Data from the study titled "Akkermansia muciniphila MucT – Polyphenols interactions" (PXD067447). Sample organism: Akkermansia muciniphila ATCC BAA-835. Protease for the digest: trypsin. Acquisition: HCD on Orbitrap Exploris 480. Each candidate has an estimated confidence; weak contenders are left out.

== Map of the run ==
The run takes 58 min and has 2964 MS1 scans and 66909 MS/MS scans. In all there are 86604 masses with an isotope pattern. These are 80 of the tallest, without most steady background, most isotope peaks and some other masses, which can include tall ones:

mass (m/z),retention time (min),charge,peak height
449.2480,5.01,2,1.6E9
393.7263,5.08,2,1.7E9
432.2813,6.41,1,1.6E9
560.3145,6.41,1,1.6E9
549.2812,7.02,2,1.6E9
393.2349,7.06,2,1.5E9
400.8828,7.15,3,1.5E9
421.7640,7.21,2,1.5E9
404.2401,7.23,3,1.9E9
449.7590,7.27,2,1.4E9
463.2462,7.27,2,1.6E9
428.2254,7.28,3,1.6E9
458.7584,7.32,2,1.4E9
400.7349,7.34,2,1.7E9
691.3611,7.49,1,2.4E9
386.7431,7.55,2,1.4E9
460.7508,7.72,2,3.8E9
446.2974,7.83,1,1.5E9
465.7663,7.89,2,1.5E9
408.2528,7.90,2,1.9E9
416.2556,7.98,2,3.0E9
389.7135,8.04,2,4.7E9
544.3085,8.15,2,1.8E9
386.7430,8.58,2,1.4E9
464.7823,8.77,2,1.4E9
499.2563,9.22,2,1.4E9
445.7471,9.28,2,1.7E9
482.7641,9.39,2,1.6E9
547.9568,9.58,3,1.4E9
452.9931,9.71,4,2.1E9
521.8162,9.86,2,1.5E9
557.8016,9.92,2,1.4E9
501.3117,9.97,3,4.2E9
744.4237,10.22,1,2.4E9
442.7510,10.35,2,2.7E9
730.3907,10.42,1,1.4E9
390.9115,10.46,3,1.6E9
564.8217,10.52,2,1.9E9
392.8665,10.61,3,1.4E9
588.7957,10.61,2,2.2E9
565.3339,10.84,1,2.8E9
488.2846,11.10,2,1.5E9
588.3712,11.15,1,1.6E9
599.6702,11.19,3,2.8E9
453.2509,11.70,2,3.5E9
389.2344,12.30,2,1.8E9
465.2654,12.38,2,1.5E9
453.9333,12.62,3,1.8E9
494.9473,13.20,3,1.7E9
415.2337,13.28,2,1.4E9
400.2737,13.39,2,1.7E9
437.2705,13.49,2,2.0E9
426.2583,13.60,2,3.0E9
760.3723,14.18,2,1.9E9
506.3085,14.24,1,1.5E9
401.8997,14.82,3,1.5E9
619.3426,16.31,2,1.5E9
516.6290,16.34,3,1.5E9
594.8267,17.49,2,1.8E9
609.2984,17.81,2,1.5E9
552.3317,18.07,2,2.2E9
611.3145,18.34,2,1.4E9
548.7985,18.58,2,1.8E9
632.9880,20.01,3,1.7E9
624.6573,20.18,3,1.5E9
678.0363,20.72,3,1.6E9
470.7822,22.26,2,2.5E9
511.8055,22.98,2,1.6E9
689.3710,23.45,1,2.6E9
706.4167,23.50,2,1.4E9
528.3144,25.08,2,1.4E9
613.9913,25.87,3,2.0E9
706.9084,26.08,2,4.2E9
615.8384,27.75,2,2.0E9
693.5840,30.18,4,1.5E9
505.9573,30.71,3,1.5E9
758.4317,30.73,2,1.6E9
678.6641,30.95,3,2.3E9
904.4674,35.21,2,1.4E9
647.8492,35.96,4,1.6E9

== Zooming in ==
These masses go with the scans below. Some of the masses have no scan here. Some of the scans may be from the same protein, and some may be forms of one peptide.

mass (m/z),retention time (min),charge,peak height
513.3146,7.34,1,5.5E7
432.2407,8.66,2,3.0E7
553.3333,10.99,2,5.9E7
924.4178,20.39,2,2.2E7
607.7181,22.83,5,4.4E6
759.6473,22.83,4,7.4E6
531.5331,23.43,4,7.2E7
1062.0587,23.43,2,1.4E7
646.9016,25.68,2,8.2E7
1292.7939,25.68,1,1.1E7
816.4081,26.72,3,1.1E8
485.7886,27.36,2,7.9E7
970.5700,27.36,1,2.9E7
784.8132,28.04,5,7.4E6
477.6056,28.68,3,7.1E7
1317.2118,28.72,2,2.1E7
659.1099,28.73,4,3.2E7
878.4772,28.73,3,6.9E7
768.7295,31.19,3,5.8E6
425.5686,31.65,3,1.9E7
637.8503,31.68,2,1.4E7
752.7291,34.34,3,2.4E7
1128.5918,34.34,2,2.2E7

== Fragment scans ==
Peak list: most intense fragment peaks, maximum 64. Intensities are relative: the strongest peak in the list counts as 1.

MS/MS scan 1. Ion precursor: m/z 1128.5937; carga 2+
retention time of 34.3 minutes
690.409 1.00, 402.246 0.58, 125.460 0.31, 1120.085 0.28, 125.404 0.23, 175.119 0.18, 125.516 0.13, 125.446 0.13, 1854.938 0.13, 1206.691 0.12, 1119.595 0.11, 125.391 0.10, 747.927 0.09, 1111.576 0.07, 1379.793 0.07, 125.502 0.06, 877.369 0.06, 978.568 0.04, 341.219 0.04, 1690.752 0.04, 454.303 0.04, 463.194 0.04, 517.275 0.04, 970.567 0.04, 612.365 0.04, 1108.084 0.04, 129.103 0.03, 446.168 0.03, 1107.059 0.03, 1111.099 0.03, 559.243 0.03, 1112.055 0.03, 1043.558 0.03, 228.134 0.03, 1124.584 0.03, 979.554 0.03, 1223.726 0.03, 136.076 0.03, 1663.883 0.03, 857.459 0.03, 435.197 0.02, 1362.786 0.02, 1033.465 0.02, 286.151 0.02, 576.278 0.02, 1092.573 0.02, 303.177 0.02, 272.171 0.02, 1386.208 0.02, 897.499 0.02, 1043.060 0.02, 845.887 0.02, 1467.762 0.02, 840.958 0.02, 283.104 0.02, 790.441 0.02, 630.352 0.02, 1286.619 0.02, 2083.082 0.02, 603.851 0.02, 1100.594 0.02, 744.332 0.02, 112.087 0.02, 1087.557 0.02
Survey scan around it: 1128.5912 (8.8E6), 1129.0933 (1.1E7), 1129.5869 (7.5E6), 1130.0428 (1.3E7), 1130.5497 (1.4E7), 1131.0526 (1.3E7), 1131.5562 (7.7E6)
Fragment ions: 175.119: y1 +R, 303.177: y2 +Q, 402.246: y3 +V, 517.275: y4 +D, 630.352: y5 +L, 970.567: y8 +LNI, 1223.726: y10 +PR, 612.365: y10²⁺, 690.409: y12²⁺ +GV, 747.927: y13²⁺ +D, 840.958: y15²⁺ +GE, 897.499: y16²⁺ +I, 1043.060: y19²⁺ +AGY, 463.194: b5, 576.278: b6 +I, 877.369: b9 +GED, 1033.465: b11 +GV, 1286.619: b13 +PR, 1854.938: b18, 286.151: y2-NH3, 1206.691: y10-NH3, 603.851: y10-NH3²⁺, 1362.786: y12-NH3, 1663.883: y15-NH3, 283.104: b4-NH3, 446.168: b5-NH3, 744.332: b8-H2O, 435.197: a5, 1119.595: precursor-H2O²⁺, 1120.085: precursor-NH3²⁺, 228.134: internal LN, 341.219: internal LNI, 454.303: internal LNIL, 112.087: Imm-R-NH3, 136.076: Imm-Y, 1043.558: y19²⁺ isotope
Sequence: GNAGYIGEDGVPRLNILDVQR - 99%
Source protein: 1,4-dihydroxy-2-naphthoyl-CoA synthase (menB, B2UMY4)

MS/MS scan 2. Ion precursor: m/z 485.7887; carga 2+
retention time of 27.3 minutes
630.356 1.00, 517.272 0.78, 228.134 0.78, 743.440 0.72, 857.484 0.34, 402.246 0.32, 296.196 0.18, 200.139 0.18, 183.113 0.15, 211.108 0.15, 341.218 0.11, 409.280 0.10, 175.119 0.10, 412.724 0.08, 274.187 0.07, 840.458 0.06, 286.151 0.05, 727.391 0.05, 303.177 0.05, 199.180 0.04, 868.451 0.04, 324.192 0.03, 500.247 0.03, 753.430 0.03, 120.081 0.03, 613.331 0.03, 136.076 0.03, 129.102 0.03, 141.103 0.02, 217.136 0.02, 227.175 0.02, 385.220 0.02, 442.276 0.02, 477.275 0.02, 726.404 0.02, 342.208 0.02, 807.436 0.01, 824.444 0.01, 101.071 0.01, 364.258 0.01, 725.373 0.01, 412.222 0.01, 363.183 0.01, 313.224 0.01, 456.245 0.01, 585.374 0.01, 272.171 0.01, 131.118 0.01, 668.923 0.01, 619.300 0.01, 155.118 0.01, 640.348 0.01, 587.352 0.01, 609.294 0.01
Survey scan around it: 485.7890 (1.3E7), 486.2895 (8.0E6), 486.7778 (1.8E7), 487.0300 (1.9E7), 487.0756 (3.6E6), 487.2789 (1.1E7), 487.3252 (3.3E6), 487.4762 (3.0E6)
Relative to scan 1, the neutral mass is about 1285.61 Da lighter. The peaks in common include scan 1's y1, y2, y3, y4 and y5.
Fragment ions: 175.119: y1 +R, 303.177: y2 +Q, 402.246: y3 +V, 517.272: y4 +D, 630.356: y5 +L, 743.440: y6 +I, 857.484: y7 +N, 228.134: b2 +LN, 341.218: b3 +I, 286.151: y2-NH3, 385.220: y3-NH3, 500.247: y4-NH3, 613.331: y5-NH3, 840.458: y7-NH3, 211.108: b2-NH3, 324.192: b3-NH3, 200.139: a2, 313.224: a3, 477.275: precursor-NH3²⁺, 199.180: internal IL-CO, 227.175: internal IL, 456.245: internal NILD, 101.071: Imm-Q
Sequence: LNILDVQR - 99%
Source protein: 1,4-dihydroxy-2-naphthoyl-CoA synthase (menB, B2UMY4)

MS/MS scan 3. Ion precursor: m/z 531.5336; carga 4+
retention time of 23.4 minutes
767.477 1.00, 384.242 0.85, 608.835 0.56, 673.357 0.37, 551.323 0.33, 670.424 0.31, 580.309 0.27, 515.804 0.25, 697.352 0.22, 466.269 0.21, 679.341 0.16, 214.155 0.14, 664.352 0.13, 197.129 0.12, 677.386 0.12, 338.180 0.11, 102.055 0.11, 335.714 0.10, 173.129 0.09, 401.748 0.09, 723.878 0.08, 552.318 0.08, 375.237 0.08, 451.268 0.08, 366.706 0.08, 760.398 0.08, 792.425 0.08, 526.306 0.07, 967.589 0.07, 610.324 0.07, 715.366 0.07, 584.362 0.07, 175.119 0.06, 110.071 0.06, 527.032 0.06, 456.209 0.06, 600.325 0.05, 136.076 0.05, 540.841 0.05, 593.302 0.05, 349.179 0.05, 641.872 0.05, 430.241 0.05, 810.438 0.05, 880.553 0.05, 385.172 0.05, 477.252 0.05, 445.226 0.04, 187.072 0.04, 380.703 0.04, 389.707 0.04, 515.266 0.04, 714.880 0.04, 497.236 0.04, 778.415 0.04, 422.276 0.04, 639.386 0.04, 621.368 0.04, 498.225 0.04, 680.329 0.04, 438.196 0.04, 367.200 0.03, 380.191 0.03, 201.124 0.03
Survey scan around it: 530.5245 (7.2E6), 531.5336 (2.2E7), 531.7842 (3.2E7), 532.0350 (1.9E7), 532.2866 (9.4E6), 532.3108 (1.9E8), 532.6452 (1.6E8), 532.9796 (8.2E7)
Fragment ions: 175.119: y1 +R, 401.748: y6²⁺, 466.269: y7²⁺ +E, 515.804: y8²⁺ +V, 551.323: y9²⁺ +A, 608.835: y10²⁺ +D, 673.357: y11²⁺ +E, 723.878: y12²⁺ +T, 201.124: b2 +SL, 338.180: b3 +H, 451.268: b4 +I, 580.309: b5 +E, 778.415: b7 +PT, 389.707: b7²⁺, 600.325: y10-NH3²⁺, 664.352: y11-H2O²⁺, 714.880: y12-H2O²⁺, 715.366: y12-NH3²⁺, 760.398: b7-H2O, 380.703: b7-H2O²⁺, 445.226: b8-H2O²⁺, 173.129: a2, 527.032: precursor-H2O⁴⁺, 187.072: internal DA, 380.191: internal HIE, 102.055: Imm-E, 110.071: Imm-H
Sequence: SLHIEPTEDAVETLRKER - 99%
Source protein: PA14 domain-containing protein (Amuc_1246, B2URI6)

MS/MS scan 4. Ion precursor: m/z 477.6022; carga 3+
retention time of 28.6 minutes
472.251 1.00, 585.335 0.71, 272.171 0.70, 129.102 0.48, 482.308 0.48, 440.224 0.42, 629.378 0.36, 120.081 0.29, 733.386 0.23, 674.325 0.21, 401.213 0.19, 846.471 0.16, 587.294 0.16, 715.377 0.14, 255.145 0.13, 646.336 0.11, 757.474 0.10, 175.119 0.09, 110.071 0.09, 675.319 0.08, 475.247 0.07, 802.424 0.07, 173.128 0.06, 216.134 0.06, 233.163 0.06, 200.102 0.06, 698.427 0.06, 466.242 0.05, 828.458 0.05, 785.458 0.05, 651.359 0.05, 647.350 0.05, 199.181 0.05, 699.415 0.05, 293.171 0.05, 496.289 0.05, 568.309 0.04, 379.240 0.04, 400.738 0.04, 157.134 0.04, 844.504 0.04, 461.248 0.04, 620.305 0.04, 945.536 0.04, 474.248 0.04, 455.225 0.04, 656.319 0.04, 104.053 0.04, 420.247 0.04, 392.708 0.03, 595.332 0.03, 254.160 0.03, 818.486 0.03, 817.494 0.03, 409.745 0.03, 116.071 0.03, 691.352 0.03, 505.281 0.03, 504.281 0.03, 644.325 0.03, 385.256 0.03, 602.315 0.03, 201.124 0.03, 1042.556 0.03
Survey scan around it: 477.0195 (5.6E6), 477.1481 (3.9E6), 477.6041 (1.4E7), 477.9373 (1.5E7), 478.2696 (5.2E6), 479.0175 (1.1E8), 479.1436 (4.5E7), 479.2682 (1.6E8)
Fragment ions: 116.071: y1 +P, 385.256: y3 +RL, 482.308: y4 +P, 629.378: y5 +F, 757.474: y6 +K, 379.240: y6²⁺, 844.504: y7 +S, 496.289: y8²⁺ +F, 440.224: b4, 587.294: b5 +F, 674.325: b6 +S, 802.424: b7 +K, 475.247: b8²⁺ +F, 656.319: b6-H2O, 392.708: b7-H2O²⁺, 466.242: b8-H2O²⁺, 120.081: Imm-F
Sequence: RAPDFSKFPRLP - 95%
Source protein: 1,4-dihydroxy-2-naphthoyl-CoA synthase (menB, B2UMY4)
Probably mixed in: LFKDAASLLAEPR/3 at m/z 477.60, with 175.119: y1, 272.171: y2, 401.213: y3, 472.251: y4, 504.281: b4, 585.335: y5, 733.386: b7, 785.458: y7, 846.471: b8, 1042.556: y10

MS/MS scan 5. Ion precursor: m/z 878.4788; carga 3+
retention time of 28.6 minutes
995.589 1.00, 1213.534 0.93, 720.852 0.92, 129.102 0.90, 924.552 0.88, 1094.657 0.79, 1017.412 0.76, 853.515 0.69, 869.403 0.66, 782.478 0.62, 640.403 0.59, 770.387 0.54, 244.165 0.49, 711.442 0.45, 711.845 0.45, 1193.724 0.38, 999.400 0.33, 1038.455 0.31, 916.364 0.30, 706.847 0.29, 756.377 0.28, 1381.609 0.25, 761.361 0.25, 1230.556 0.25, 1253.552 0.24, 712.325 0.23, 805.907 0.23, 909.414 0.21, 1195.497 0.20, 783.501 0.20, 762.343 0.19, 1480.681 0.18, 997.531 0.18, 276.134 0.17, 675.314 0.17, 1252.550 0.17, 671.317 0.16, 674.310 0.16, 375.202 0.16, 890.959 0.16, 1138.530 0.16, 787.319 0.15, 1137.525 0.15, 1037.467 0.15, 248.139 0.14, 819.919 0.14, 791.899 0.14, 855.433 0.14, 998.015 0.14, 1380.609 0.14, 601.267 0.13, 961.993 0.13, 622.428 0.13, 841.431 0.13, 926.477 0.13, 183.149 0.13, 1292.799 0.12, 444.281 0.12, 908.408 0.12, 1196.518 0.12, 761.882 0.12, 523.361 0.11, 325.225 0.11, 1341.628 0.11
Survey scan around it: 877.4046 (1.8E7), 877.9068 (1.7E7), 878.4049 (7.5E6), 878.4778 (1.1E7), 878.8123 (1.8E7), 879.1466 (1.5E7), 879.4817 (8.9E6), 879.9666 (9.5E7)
Fragment ions: 244.165: y2 +PK, 444.281: y4 +SL, 640.403: y6 +PV, 711.442: y7 +A, 782.478: y8 +A, 853.515: y9 +A, 924.552: y10 +A, 995.589: y11 +A, 1094.657: y12 +V, 1193.724: y13 +V, 1292.799: y14 +V, 787.319: b8, 916.364: b9 +E, 1017.412: b10 +T, 1213.534: b12 +PV, 1341.628: b13 +K, 671.317: b13²⁺, 720.852: b14²⁺ +V, 770.387: b15²⁺ +V, 819.919: b16²⁺ +V, 855.433: b17²⁺ +A, 890.959: b18²⁺ +A, 926.477: b19²⁺ +A, 961.993: b20²⁺ +A, 129.102: y1-H2O, 999.400: b10-H2O, 711.845: b14-H2O²⁺, 325.225: internal PVK, 523.361: internal PVKVV, 622.428: internal PVKVVV
Sequence: ETSSSSHAETPVKVVVAAAAAPVSLPK - 99%
Source protein: PA14 domain-containing protein (Amuc_1246, B2URI6)

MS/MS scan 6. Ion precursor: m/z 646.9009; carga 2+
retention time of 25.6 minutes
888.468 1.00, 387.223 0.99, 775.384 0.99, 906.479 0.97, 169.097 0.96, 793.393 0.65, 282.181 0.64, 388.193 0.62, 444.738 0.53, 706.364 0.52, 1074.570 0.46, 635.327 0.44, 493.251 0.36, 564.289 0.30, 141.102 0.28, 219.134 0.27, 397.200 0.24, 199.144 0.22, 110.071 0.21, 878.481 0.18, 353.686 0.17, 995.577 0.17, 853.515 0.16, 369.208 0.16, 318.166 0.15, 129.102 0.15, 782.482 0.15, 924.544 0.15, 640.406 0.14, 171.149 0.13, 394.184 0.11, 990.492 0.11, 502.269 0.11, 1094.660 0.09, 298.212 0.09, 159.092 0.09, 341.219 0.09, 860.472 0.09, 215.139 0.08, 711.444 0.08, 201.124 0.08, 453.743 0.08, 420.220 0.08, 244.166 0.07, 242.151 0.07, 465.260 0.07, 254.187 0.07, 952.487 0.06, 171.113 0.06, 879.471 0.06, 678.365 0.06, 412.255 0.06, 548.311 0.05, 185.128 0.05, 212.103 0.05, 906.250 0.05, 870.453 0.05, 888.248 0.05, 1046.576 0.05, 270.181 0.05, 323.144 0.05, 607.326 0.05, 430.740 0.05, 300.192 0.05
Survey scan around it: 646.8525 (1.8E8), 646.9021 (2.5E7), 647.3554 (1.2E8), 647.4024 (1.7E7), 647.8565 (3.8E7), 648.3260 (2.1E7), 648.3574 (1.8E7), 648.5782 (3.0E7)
Relative to scan 5, the neutral mass is about 1340.63 Da lighter. Shared peaks include scan 5's y2, y6, y7, y8, y9, y10, y11 and y12.
Fragment ions: 244.166: y2 +PK, 640.406: y6, 711.444: y7 +A, 782.482: y8 +A, 853.515: y9 +A, 924.544: y10 +A, 995.577: y11 +A, 1094.660: y12 +V, 199.144: b2 +VV, 298.212: b3 +V, 129.102: y1-H2O, 171.149: a2
Sequence: VVVAAAAAPVSLPK - 90%
Source protein: PA14 domain-containing protein (Amuc_1246, B2URI6)

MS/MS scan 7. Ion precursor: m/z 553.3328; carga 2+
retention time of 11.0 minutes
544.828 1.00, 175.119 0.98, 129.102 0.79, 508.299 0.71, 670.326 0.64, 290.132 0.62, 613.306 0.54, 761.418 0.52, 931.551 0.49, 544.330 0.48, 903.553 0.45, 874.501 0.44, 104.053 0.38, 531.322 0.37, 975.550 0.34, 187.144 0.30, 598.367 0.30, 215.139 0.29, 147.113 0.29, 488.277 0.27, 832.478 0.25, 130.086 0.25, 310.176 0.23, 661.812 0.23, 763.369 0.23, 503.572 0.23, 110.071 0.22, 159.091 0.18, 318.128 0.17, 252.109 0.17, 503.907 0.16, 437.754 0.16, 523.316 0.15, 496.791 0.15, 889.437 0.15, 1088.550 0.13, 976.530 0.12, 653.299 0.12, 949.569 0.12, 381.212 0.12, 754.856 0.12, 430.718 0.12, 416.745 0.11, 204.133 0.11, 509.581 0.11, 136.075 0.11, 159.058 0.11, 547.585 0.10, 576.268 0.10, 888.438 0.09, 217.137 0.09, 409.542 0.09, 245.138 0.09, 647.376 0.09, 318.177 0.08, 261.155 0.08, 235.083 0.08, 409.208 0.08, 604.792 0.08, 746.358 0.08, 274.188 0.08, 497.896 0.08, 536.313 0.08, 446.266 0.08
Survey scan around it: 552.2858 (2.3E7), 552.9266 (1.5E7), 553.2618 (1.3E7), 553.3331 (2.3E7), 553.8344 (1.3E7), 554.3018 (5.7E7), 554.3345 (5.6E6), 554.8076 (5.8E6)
Fragment ions: 175.119: y1 +R, 274.188: y2 +V, 508.299: y4 +PH, 446.266: y7²⁺ +INR, 496.791: y8²⁺ +T, 215.139: b2 +IT, 598.367: b5 +INR, 832.478: b7 +PH, 416.745: b7²⁺, 931.551: b8 +V, 647.376: y5-NH3, 761.418: y6-NH3, 381.212: y6-NH3²⁺, 874.501: y7-NH3, 437.754: y7-NH3²⁺, 975.550: y8-NH3, 488.277: y8-NH3²⁺, 187.144: a2, 903.553: a8, 544.330: precursor-H2O²⁺, 110.071: Imm-H
Sequence: ITINRPHVR - 99%
Source protein: 1,4-dihydroxy-2-naphthoyl-CoA synthase (menB, B2UMY4)

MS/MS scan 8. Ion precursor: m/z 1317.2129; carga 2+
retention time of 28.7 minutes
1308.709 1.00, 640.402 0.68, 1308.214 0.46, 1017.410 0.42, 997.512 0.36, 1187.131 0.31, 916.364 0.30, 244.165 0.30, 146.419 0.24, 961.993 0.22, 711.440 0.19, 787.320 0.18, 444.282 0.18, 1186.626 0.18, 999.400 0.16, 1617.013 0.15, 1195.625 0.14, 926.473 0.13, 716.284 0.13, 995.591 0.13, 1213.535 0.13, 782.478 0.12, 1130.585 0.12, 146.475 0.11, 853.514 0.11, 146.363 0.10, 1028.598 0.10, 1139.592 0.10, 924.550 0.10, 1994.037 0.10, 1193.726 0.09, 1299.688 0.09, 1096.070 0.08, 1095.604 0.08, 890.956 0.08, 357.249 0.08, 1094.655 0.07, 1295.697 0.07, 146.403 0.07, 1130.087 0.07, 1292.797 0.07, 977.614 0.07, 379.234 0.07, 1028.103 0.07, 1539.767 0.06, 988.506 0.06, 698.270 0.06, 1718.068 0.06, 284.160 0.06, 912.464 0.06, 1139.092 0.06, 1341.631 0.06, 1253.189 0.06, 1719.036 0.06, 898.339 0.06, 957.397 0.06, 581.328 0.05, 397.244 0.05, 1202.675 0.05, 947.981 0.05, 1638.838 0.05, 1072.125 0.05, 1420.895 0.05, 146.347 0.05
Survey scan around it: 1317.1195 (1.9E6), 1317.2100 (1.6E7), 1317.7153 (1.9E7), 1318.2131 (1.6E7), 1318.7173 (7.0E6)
Same neutral mass as scan 5, at another charge and at about the same time. Shared peaks include scan 5's y7, y8, y9, y10, y11, y12, y13 and y14.
Fragment ions: 244.165: y2 +PK, 357.249: y3 +L, 444.282: y4 +S, 640.402: y6 +PV, 711.440: y7 +A, 782.478: y8 +A, 853.514: y9 +A, 924.550: y10 +A, 995.591: y11 +A, 1094.655: y12 +V, 1193.726: y13 +V, 1292.797: y14 +V, 1420.895: y15 +K, 1617.013: y17 +PV, 1718.068: y18 +T, 1028.103: y21²⁺ +HAE, 716.284: b7, 787.320: b8 +A, 916.364: b9 +E, 1017.410: b10 +T, 1213.535: b12 +PV, 1341.631: b13 +K, 1539.767: b15 +VV, 1638.838: b16 +V, 890.956: b18²⁺ +AA, 926.473: b19²⁺ +A, 961.993: b20²⁺ +A, 1994.037: b21 +A, 997.512: b21²⁺, 1139.092: b24²⁺ +PVS, 1195.625: b25²⁺ +L, 698.270: b7-H2O, 999.400: b10-H2O, 988.506: b21-H2O²⁺, 1130.087: b24-H2O²⁺, 1130.585: b24-NH3²⁺, 1186.626: b25-H2O²⁺, 1187.131: b25-NH3²⁺, 1308.214: precursor-H2O²⁺, 1308.709: precursor-NH3²⁺, 284.160: internal PVS, 397.244: internal PVSL, 1028.598: y21²⁺ isotope, 1139.592: b24²⁺ isotope
Sequence: ETSSSSHAETPVKVVVAAAAAPVSLPK - 99%
Source protein: PA14 domain-containing protein (Amuc_1246, B2URI6)

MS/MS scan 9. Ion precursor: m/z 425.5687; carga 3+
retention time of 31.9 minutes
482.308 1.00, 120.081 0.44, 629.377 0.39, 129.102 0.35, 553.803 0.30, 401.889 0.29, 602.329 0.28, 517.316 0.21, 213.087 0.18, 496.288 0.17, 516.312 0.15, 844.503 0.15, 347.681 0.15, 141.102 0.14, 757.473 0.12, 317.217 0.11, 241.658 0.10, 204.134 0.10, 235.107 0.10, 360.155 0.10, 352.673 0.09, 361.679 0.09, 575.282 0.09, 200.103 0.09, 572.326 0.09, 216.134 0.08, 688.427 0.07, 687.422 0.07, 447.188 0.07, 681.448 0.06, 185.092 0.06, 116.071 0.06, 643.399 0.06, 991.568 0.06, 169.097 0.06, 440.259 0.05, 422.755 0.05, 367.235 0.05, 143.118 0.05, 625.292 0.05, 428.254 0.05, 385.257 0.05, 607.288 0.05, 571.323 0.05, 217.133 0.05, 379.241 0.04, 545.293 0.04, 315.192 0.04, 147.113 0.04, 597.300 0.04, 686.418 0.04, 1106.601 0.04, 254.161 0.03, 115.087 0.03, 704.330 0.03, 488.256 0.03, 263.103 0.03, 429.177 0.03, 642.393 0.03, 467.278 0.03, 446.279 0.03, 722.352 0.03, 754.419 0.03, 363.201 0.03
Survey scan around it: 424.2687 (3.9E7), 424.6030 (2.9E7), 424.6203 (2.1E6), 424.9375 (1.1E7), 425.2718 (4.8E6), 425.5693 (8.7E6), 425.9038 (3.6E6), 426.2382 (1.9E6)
Relative to scan 4, this peptide measures about 156.10 Da lighter. The peaks in common include that scan's y1, y3, y4, y5, y6, y6²⁺, y7 and y8²⁺.
Fragment ions: 116.071: y1 +P, 385.257: y3 +RL, 482.308: y4 +P, 241.658: y4²⁺, 629.377: y5 +F, 315.192: y5²⁺, 757.473: y6 +K, 379.241: y6²⁺, 844.503: y7 +S, 422.755: y7²⁺, 991.568: y8 +F, 496.288: y8²⁺, 1106.601: y9 +D, 553.803: y9²⁺, 602.329: y10²⁺ +P, 401.889: y10³⁺, 169.097: b2 +AP, 545.293: y9-NH3²⁺, 141.102: a2, 185.092: internal PD-CO, 213.087: internal PD, 216.134: internal SK, 235.107: internal FS, 254.161: internal PR, 263.103: internal DF, 360.155: internal PDF, 363.201: internal FSK, 447.188: internal PDFS, 575.282: internal PDFSK, 722.352: internal PDFSKF, 120.081: Imm-F
Sequence: APDFSKFPRLP - 99%
Source protein: 1,4-dihydroxy-2-naphthoyl-CoA synthase (menB, B2UMY4)
Probably mixed in: VKLPFGIAQIGK/3 at m/z 424.27, with 147.113: y1, 204.134: y2, 317.217: y3, 516.312: y5, 642.393: b6, 686.418: y7

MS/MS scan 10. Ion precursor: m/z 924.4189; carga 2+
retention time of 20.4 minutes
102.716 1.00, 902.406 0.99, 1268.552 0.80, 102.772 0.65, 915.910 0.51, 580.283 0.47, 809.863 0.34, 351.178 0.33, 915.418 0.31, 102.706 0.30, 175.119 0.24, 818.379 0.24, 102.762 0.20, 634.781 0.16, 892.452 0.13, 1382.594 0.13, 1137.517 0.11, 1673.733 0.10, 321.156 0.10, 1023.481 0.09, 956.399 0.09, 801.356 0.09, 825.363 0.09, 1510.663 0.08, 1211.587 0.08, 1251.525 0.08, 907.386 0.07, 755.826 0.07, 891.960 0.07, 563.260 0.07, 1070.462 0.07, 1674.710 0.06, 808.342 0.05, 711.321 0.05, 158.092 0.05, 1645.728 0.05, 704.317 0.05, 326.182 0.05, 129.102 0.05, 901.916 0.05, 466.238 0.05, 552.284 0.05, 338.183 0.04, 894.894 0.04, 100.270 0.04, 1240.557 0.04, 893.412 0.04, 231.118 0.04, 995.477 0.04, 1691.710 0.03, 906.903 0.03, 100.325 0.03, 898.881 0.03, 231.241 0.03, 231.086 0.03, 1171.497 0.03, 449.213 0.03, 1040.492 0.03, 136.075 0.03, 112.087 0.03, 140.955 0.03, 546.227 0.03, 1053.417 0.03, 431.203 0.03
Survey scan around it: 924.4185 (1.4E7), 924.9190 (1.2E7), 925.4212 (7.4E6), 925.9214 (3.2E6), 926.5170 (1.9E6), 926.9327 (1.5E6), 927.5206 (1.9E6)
Fragment ions: 175.119: y1 +R, 338.183: y2 +Y, 466.238: y3 +Q, 711.321: y5 +MN, 825.363: y6 +N, 956.399: y7 +M, 1070.462: y8 +N, 1171.497: y9 +T, 818.379: y14²⁺, 580.283: b6, 1023.481: b10, 1137.517: b11 +N, 1268.552: b12 +M, 634.781: b12²⁺, 1382.594: b13 +N, 1510.663: b14 +Q, 755.826: b14²⁺, 1673.733: b15 +Y, 158.092: y1-NH3, 321.156: y2-NH3, 449.213: y3-NH3, 808.342: y6-NH3, 1053.417: y8-NH3, 704.317: y11-NH3²⁺, 809.863: y14-NH3²⁺, 563.260: b6-NH3, 1251.525: b12-NH3, 995.477: a10, 1240.557: a12, 1645.728: a15, 915.418: precursor-H2O²⁺, 915.910: precursor-NH3²⁺, 112.087: Imm-R-NH3, 136.075: Imm-Y
Sequence: (pyro)-QTPGGRPTNMNMNQYR - 99%
Source protein: PA14 domain-containing protein (Amuc_1246, B2URI6)

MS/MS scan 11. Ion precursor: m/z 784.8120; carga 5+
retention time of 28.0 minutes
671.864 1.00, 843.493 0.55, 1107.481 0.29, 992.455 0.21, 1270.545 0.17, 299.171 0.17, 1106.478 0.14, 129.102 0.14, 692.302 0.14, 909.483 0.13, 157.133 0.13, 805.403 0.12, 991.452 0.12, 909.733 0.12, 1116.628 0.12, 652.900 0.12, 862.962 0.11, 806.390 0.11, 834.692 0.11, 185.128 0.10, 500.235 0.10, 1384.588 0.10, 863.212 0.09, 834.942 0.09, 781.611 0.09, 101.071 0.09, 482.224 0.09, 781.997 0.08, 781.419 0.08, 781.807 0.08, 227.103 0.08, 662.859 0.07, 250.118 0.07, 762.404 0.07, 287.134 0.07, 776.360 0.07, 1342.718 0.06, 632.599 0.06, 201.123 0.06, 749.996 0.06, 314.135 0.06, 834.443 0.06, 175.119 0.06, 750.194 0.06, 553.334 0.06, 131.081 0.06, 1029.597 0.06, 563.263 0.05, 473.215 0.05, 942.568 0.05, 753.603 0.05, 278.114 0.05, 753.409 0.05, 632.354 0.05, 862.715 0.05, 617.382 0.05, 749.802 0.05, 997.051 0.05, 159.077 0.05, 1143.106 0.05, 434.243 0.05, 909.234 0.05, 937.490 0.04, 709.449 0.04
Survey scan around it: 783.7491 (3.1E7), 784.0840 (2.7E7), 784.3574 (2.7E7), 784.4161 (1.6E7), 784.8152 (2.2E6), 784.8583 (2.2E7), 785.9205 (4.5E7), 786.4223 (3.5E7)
Fragment ions: 175.119: y1 +R, 553.334: y9²⁺, 617.382: y10²⁺ +K, 652.900: y11²⁺ +A, 997.051: y18²⁺, 1143.106: y20²⁺ +YE, 762.404: y20³⁺, 159.077: b2 +SA, 287.134: b3 +Q, 473.215: b4 +W, 131.081: a2, 101.071: Imm-Q
Sequence: SAQWITAKEYTDIKYETTDNGSIAKITINRPHVR - 90%
Source protein: 1,4-dihydroxy-2-naphthoyl-CoA synthase (menB, B2UMY4)
Probably mixed in: ALNYDGEIEQMER/2 at m/z 784.36, with 185.128: b2, 299.171: b3, 563.263: y4, 692.302: y5, 991.452: y8, 1106.478: y9

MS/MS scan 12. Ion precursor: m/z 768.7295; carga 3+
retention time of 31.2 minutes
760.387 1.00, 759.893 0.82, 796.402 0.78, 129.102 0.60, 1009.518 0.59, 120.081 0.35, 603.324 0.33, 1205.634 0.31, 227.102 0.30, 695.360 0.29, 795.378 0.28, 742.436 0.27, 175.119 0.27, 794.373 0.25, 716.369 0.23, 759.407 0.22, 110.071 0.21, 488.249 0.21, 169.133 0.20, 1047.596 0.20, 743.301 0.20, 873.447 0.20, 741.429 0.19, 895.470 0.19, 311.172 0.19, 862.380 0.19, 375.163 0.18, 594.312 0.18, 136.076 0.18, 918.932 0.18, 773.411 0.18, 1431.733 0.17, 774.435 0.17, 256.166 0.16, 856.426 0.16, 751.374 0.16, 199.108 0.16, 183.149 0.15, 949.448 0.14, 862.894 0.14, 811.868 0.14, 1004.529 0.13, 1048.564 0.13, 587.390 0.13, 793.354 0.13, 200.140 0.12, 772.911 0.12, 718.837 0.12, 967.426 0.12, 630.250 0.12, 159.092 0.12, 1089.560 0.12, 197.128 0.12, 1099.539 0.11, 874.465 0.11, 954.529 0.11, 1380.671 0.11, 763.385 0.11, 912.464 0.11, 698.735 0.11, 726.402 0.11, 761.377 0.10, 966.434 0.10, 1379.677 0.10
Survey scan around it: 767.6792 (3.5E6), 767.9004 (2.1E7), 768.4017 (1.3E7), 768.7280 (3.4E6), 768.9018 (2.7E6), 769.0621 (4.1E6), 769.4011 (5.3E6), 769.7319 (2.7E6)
Fragment ions: 175.119: y1 +R, 759.407: y7, 949.448: y9 +CS, 718.837: y14²⁺, 811.868: y16²⁺ +GE, 862.380: y17²⁺ +T, 918.932: y18²⁺ +L, 256.166: b3 +VGV, 129.102: a2, 120.081: Imm-F
Sequence: VGVVILTGEGPDAFCSGGDQKVR - 90%
Source protein: 1,4-dihydroxy-2-naphthoyl-CoA synthase (menB, B2UMY4)

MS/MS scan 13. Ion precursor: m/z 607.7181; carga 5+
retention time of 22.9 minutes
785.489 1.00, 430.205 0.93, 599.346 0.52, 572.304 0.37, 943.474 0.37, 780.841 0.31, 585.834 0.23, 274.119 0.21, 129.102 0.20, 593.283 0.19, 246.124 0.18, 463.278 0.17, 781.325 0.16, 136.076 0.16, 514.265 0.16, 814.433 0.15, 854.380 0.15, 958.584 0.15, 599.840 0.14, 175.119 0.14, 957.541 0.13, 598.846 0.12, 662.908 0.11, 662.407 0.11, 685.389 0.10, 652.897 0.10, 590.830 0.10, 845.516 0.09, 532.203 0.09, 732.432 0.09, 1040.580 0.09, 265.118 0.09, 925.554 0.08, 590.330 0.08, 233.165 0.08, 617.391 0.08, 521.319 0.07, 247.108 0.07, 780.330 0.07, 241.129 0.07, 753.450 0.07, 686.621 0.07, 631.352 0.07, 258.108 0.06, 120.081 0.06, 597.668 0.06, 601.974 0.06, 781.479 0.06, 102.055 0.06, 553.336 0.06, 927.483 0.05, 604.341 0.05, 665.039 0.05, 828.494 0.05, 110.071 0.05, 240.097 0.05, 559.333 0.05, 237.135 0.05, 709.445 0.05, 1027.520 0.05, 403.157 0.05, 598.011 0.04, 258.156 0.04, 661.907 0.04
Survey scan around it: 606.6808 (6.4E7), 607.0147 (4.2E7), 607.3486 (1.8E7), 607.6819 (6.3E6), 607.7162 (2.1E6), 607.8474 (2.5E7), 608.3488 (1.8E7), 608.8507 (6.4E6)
Relative to scan 11, this peptide measures about 885.47 Da lighter. Shared peaks include scan 11's y1, y9²⁺, y10²⁺ and y11²⁺.
Fragment ions: 175.119: y1 +R, 553.336: y9²⁺, 617.391: y10²⁺ +K, 652.897: y11²⁺ +A, 709.445: y12²⁺ +I, 781.479: y14²⁺ +GS, 521.319: y14³⁺, 559.333: y15³⁺ +N, 597.668: y16³⁺ +D, 631.352: y17³⁺ +T, 665.039: y18³⁺ +T, 102.055: a1, 265.118: a2, 110.071: Imm-H, 136.076: Imm-Y
Sequence: EYTDIKYETTDNGSIAKITINRPHVR - 90%
Source protein: 1,4-dihydroxy-2-naphthoyl-CoA synthase (menB, B2UMY4)

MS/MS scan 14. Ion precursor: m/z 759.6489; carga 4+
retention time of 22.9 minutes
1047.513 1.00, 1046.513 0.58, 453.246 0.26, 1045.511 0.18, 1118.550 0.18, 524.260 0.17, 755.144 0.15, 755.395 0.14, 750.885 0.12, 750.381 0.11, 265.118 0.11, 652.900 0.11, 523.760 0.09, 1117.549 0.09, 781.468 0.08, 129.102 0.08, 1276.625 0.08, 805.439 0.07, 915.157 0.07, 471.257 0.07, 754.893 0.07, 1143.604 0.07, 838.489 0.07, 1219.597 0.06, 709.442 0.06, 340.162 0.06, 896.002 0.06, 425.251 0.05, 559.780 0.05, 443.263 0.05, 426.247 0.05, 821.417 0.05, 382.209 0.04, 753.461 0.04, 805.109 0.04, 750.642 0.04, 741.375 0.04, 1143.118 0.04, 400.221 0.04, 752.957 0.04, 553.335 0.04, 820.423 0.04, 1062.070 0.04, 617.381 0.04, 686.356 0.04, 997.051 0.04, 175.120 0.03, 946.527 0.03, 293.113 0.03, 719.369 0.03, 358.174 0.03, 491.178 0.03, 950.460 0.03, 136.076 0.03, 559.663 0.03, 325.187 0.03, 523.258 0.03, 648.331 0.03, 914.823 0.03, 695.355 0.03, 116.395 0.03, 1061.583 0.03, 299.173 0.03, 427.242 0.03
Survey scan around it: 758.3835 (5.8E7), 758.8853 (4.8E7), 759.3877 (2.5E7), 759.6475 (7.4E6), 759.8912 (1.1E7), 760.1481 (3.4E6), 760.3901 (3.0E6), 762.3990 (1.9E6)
Fragment ions: 175.120: y1 +R, 553.335: y9²⁺, 617.381: y10²⁺ +K, 652.900: y11²⁺ +A, 709.442: y12²⁺ +I, 752.957: y13²⁺ +S, 781.468: y14²⁺ +G, 838.489: y15²⁺ +N, 896.002: y16²⁺ +D, 946.527: y17²⁺ +T, 997.051: y18²⁺ +T, 1061.583: y19²⁺ +E, 805.109: y21³⁺ +KY, 914.823: y24³⁺ +TDI, 293.113: b2 +EY, 491.178: b4-H2O, 265.118: a2, 754.893: precursor-H2O⁴⁺, 755.144: precursor-NH3⁴⁺, 136.076: Imm-Y, 753.461: y13²⁺ isotope, 755.395: precursor-NH3⁴⁺ isotope, 805.439: y21³⁺ isotope, 915.157: y24³⁺ isotope
Sequence: EYTDIKYETTDNGSIAKITINRPHVR via the M+1 peak - 90%
Source protein: 1,4-dihydroxy-2-naphthoyl-CoA synthase (menB, B2UMY4)
Probably mixed in: GALGTAPETAAQMAAR/2 at m/z 758.38, with 299.173: b4, 400.221: b5, 471.257: b6, 1045.511: y10

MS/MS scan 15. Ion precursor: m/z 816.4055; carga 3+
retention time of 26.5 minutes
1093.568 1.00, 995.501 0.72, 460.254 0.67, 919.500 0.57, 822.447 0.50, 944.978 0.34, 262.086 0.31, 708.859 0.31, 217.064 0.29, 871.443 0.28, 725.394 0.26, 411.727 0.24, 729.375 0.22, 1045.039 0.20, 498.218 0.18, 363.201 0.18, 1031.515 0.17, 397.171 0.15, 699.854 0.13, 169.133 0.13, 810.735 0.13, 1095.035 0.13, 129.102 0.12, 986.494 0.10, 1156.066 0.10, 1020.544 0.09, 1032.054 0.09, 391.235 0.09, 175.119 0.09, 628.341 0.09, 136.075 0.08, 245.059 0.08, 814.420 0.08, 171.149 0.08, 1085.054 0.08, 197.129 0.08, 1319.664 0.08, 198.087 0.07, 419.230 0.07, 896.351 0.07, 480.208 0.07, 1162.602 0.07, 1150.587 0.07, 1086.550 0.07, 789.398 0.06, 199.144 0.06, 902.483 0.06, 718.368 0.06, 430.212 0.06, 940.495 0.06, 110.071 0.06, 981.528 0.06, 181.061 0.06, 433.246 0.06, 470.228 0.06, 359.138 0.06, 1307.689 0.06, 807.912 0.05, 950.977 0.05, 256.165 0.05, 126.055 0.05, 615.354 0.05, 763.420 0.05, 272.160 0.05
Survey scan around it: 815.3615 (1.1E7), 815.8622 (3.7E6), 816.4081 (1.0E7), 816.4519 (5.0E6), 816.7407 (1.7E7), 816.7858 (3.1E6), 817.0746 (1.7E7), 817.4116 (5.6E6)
Fragment ions: 175.119: y1 +R, 628.341: y5, 725.394: y6 +P, 363.201: y6²⁺, 822.447: y7 +P, 411.727: y7²⁺, 919.500: y8 +P, 460.254: y8²⁺, 1020.544: y9 +T, 1319.664: y12 +PSD, 708.859: y13²⁺ +P, 199.144: b2 +VV, 256.165: b3 +G, 419.230: b4 +Y, 699.854: y13-H2O²⁺, 615.354: b6-H2O, 171.149: a2, 391.235: a4, 810.735: precursor-NH3³⁺, 397.171: internal PPSD, 433.246: internal VGYI, 498.218: internal PPSDT, 136.075: Imm-Y
Sequence: VVGYITPDDAPPSDTPPPPEVQR - 99%
Source protein: PA14 domain-containing protein (Amuc_1246, B2URI6)

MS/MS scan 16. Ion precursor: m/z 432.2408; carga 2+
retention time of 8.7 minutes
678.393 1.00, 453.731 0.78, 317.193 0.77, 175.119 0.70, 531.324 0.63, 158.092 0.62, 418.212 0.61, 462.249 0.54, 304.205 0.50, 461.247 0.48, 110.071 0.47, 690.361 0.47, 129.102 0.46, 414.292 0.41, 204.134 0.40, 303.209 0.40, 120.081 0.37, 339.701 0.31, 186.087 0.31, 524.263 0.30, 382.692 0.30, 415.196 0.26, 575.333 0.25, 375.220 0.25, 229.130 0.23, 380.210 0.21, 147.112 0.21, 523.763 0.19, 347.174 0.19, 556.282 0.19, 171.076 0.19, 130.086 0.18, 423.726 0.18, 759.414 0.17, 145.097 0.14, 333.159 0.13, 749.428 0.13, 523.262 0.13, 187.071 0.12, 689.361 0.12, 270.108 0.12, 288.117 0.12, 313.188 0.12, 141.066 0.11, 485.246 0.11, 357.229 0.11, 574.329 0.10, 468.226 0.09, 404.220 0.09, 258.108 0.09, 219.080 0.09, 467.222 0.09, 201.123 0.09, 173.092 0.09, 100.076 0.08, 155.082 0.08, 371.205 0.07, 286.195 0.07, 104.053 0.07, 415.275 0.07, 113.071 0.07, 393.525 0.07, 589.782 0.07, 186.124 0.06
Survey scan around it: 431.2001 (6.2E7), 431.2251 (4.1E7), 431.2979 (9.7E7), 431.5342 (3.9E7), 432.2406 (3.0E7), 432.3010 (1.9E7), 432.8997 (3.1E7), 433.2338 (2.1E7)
Fragment ions: 175.119: y1 +R, 531.324: y4 +VEK, 678.393: y5 +F, 339.701: y5²⁺, 749.428: y6 +A, 375.220: y6²⁺, 186.087: b2 +NA, 333.159: b3 +F, 689.361: b6 +VEK, 415.196: b4-NH3, 158.092: a2, 423.726: precursor-NH3²⁺, 120.081: Imm-F
Sequence: NAFVEKR - 99%
Source protein: 1,4-dihydroxy-2-naphthoyl-CoA synthase (menB, B2UMY4)

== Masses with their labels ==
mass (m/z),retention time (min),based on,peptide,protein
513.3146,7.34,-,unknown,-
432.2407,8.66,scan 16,NAFVEKR,menB
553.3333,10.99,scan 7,ITINRPHVR,menB
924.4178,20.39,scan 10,(pyro)-QTPGGRPTNMNMNQYR,PA14 domain-containing protein (B2URI6)
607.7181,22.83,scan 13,EYTDIKYETTDNGSIAKITINRPHVR,menB
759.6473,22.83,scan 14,EYTDIKYETTDNGSIAKITINRPHVR via the M+1 peak,menB
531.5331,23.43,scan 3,SLHIEPTEDAVETLRKER,PA14 domain-containing protein (B2URI6)
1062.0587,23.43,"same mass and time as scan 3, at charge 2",SLHIEPTEDAVETLRKER,PA14 domain-containing protein (B2URI6)
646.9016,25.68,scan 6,VVVAAAAAPVSLPK,PA14 domain-containing protein (B2URI6)
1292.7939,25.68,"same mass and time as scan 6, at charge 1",VVVAAAAAPVSLPK,PA14 domain-containing protein (B2URI6)
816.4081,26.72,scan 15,VVGYITPDDAPPSDTPPPPEVQR,PA14 domain-containing protein (B2URI6)
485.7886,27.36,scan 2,LNILDVQR,menB
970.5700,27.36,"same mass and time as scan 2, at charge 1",LNILDVQR,menB
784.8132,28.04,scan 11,SAQWITAKEYTDIKYETTDNGSIAKITINRPHVR,menB
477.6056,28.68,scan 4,RAPDFSKFPRLP,menB
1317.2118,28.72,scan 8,ETSSSSHAETPVKVVVAAAAAPVSLPK,PA14 domain-containing protein (B2URI6)
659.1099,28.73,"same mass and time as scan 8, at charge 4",ETSSSSHAETPVKVVVAAAAAPVSLPK,PA14 domain-containing protein (B2URI6)
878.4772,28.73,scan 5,ETSSSSHAETPVKVVVAAAAAPVSLPK,PA14 domain-containing protein (B2URI6)
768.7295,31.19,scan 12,VGVVILTGEGPDAFCSGGDQKVR,menB
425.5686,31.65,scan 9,APDFSKFPRLP,menB
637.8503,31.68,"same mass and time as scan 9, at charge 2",APDFSKFPRLP,menB
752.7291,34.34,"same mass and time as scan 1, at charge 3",GNAGYIGEDGVPRLNILDVQR,menB
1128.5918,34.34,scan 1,GNAGYIGEDGVPRLNILDVQR,menB

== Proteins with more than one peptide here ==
- Scans 1, 2, 4, 7, 9, 11, 12, 13, 14 and 16: 9 peptides of 1,4-dihydroxy-2-naphthoyl-CoA synthase (menB, B2UMY4). These scans cover residues 2-35, 59-102 and 257-274 of its 274 residues.
- Scans 3, 5, 6, 8, 10 and 15: 5 peptides of PA14 domain-containing protein (Amuc_1246, B2URI6). These scans cover residues 2-19, 56-105 and 159-174 of its 415 residues.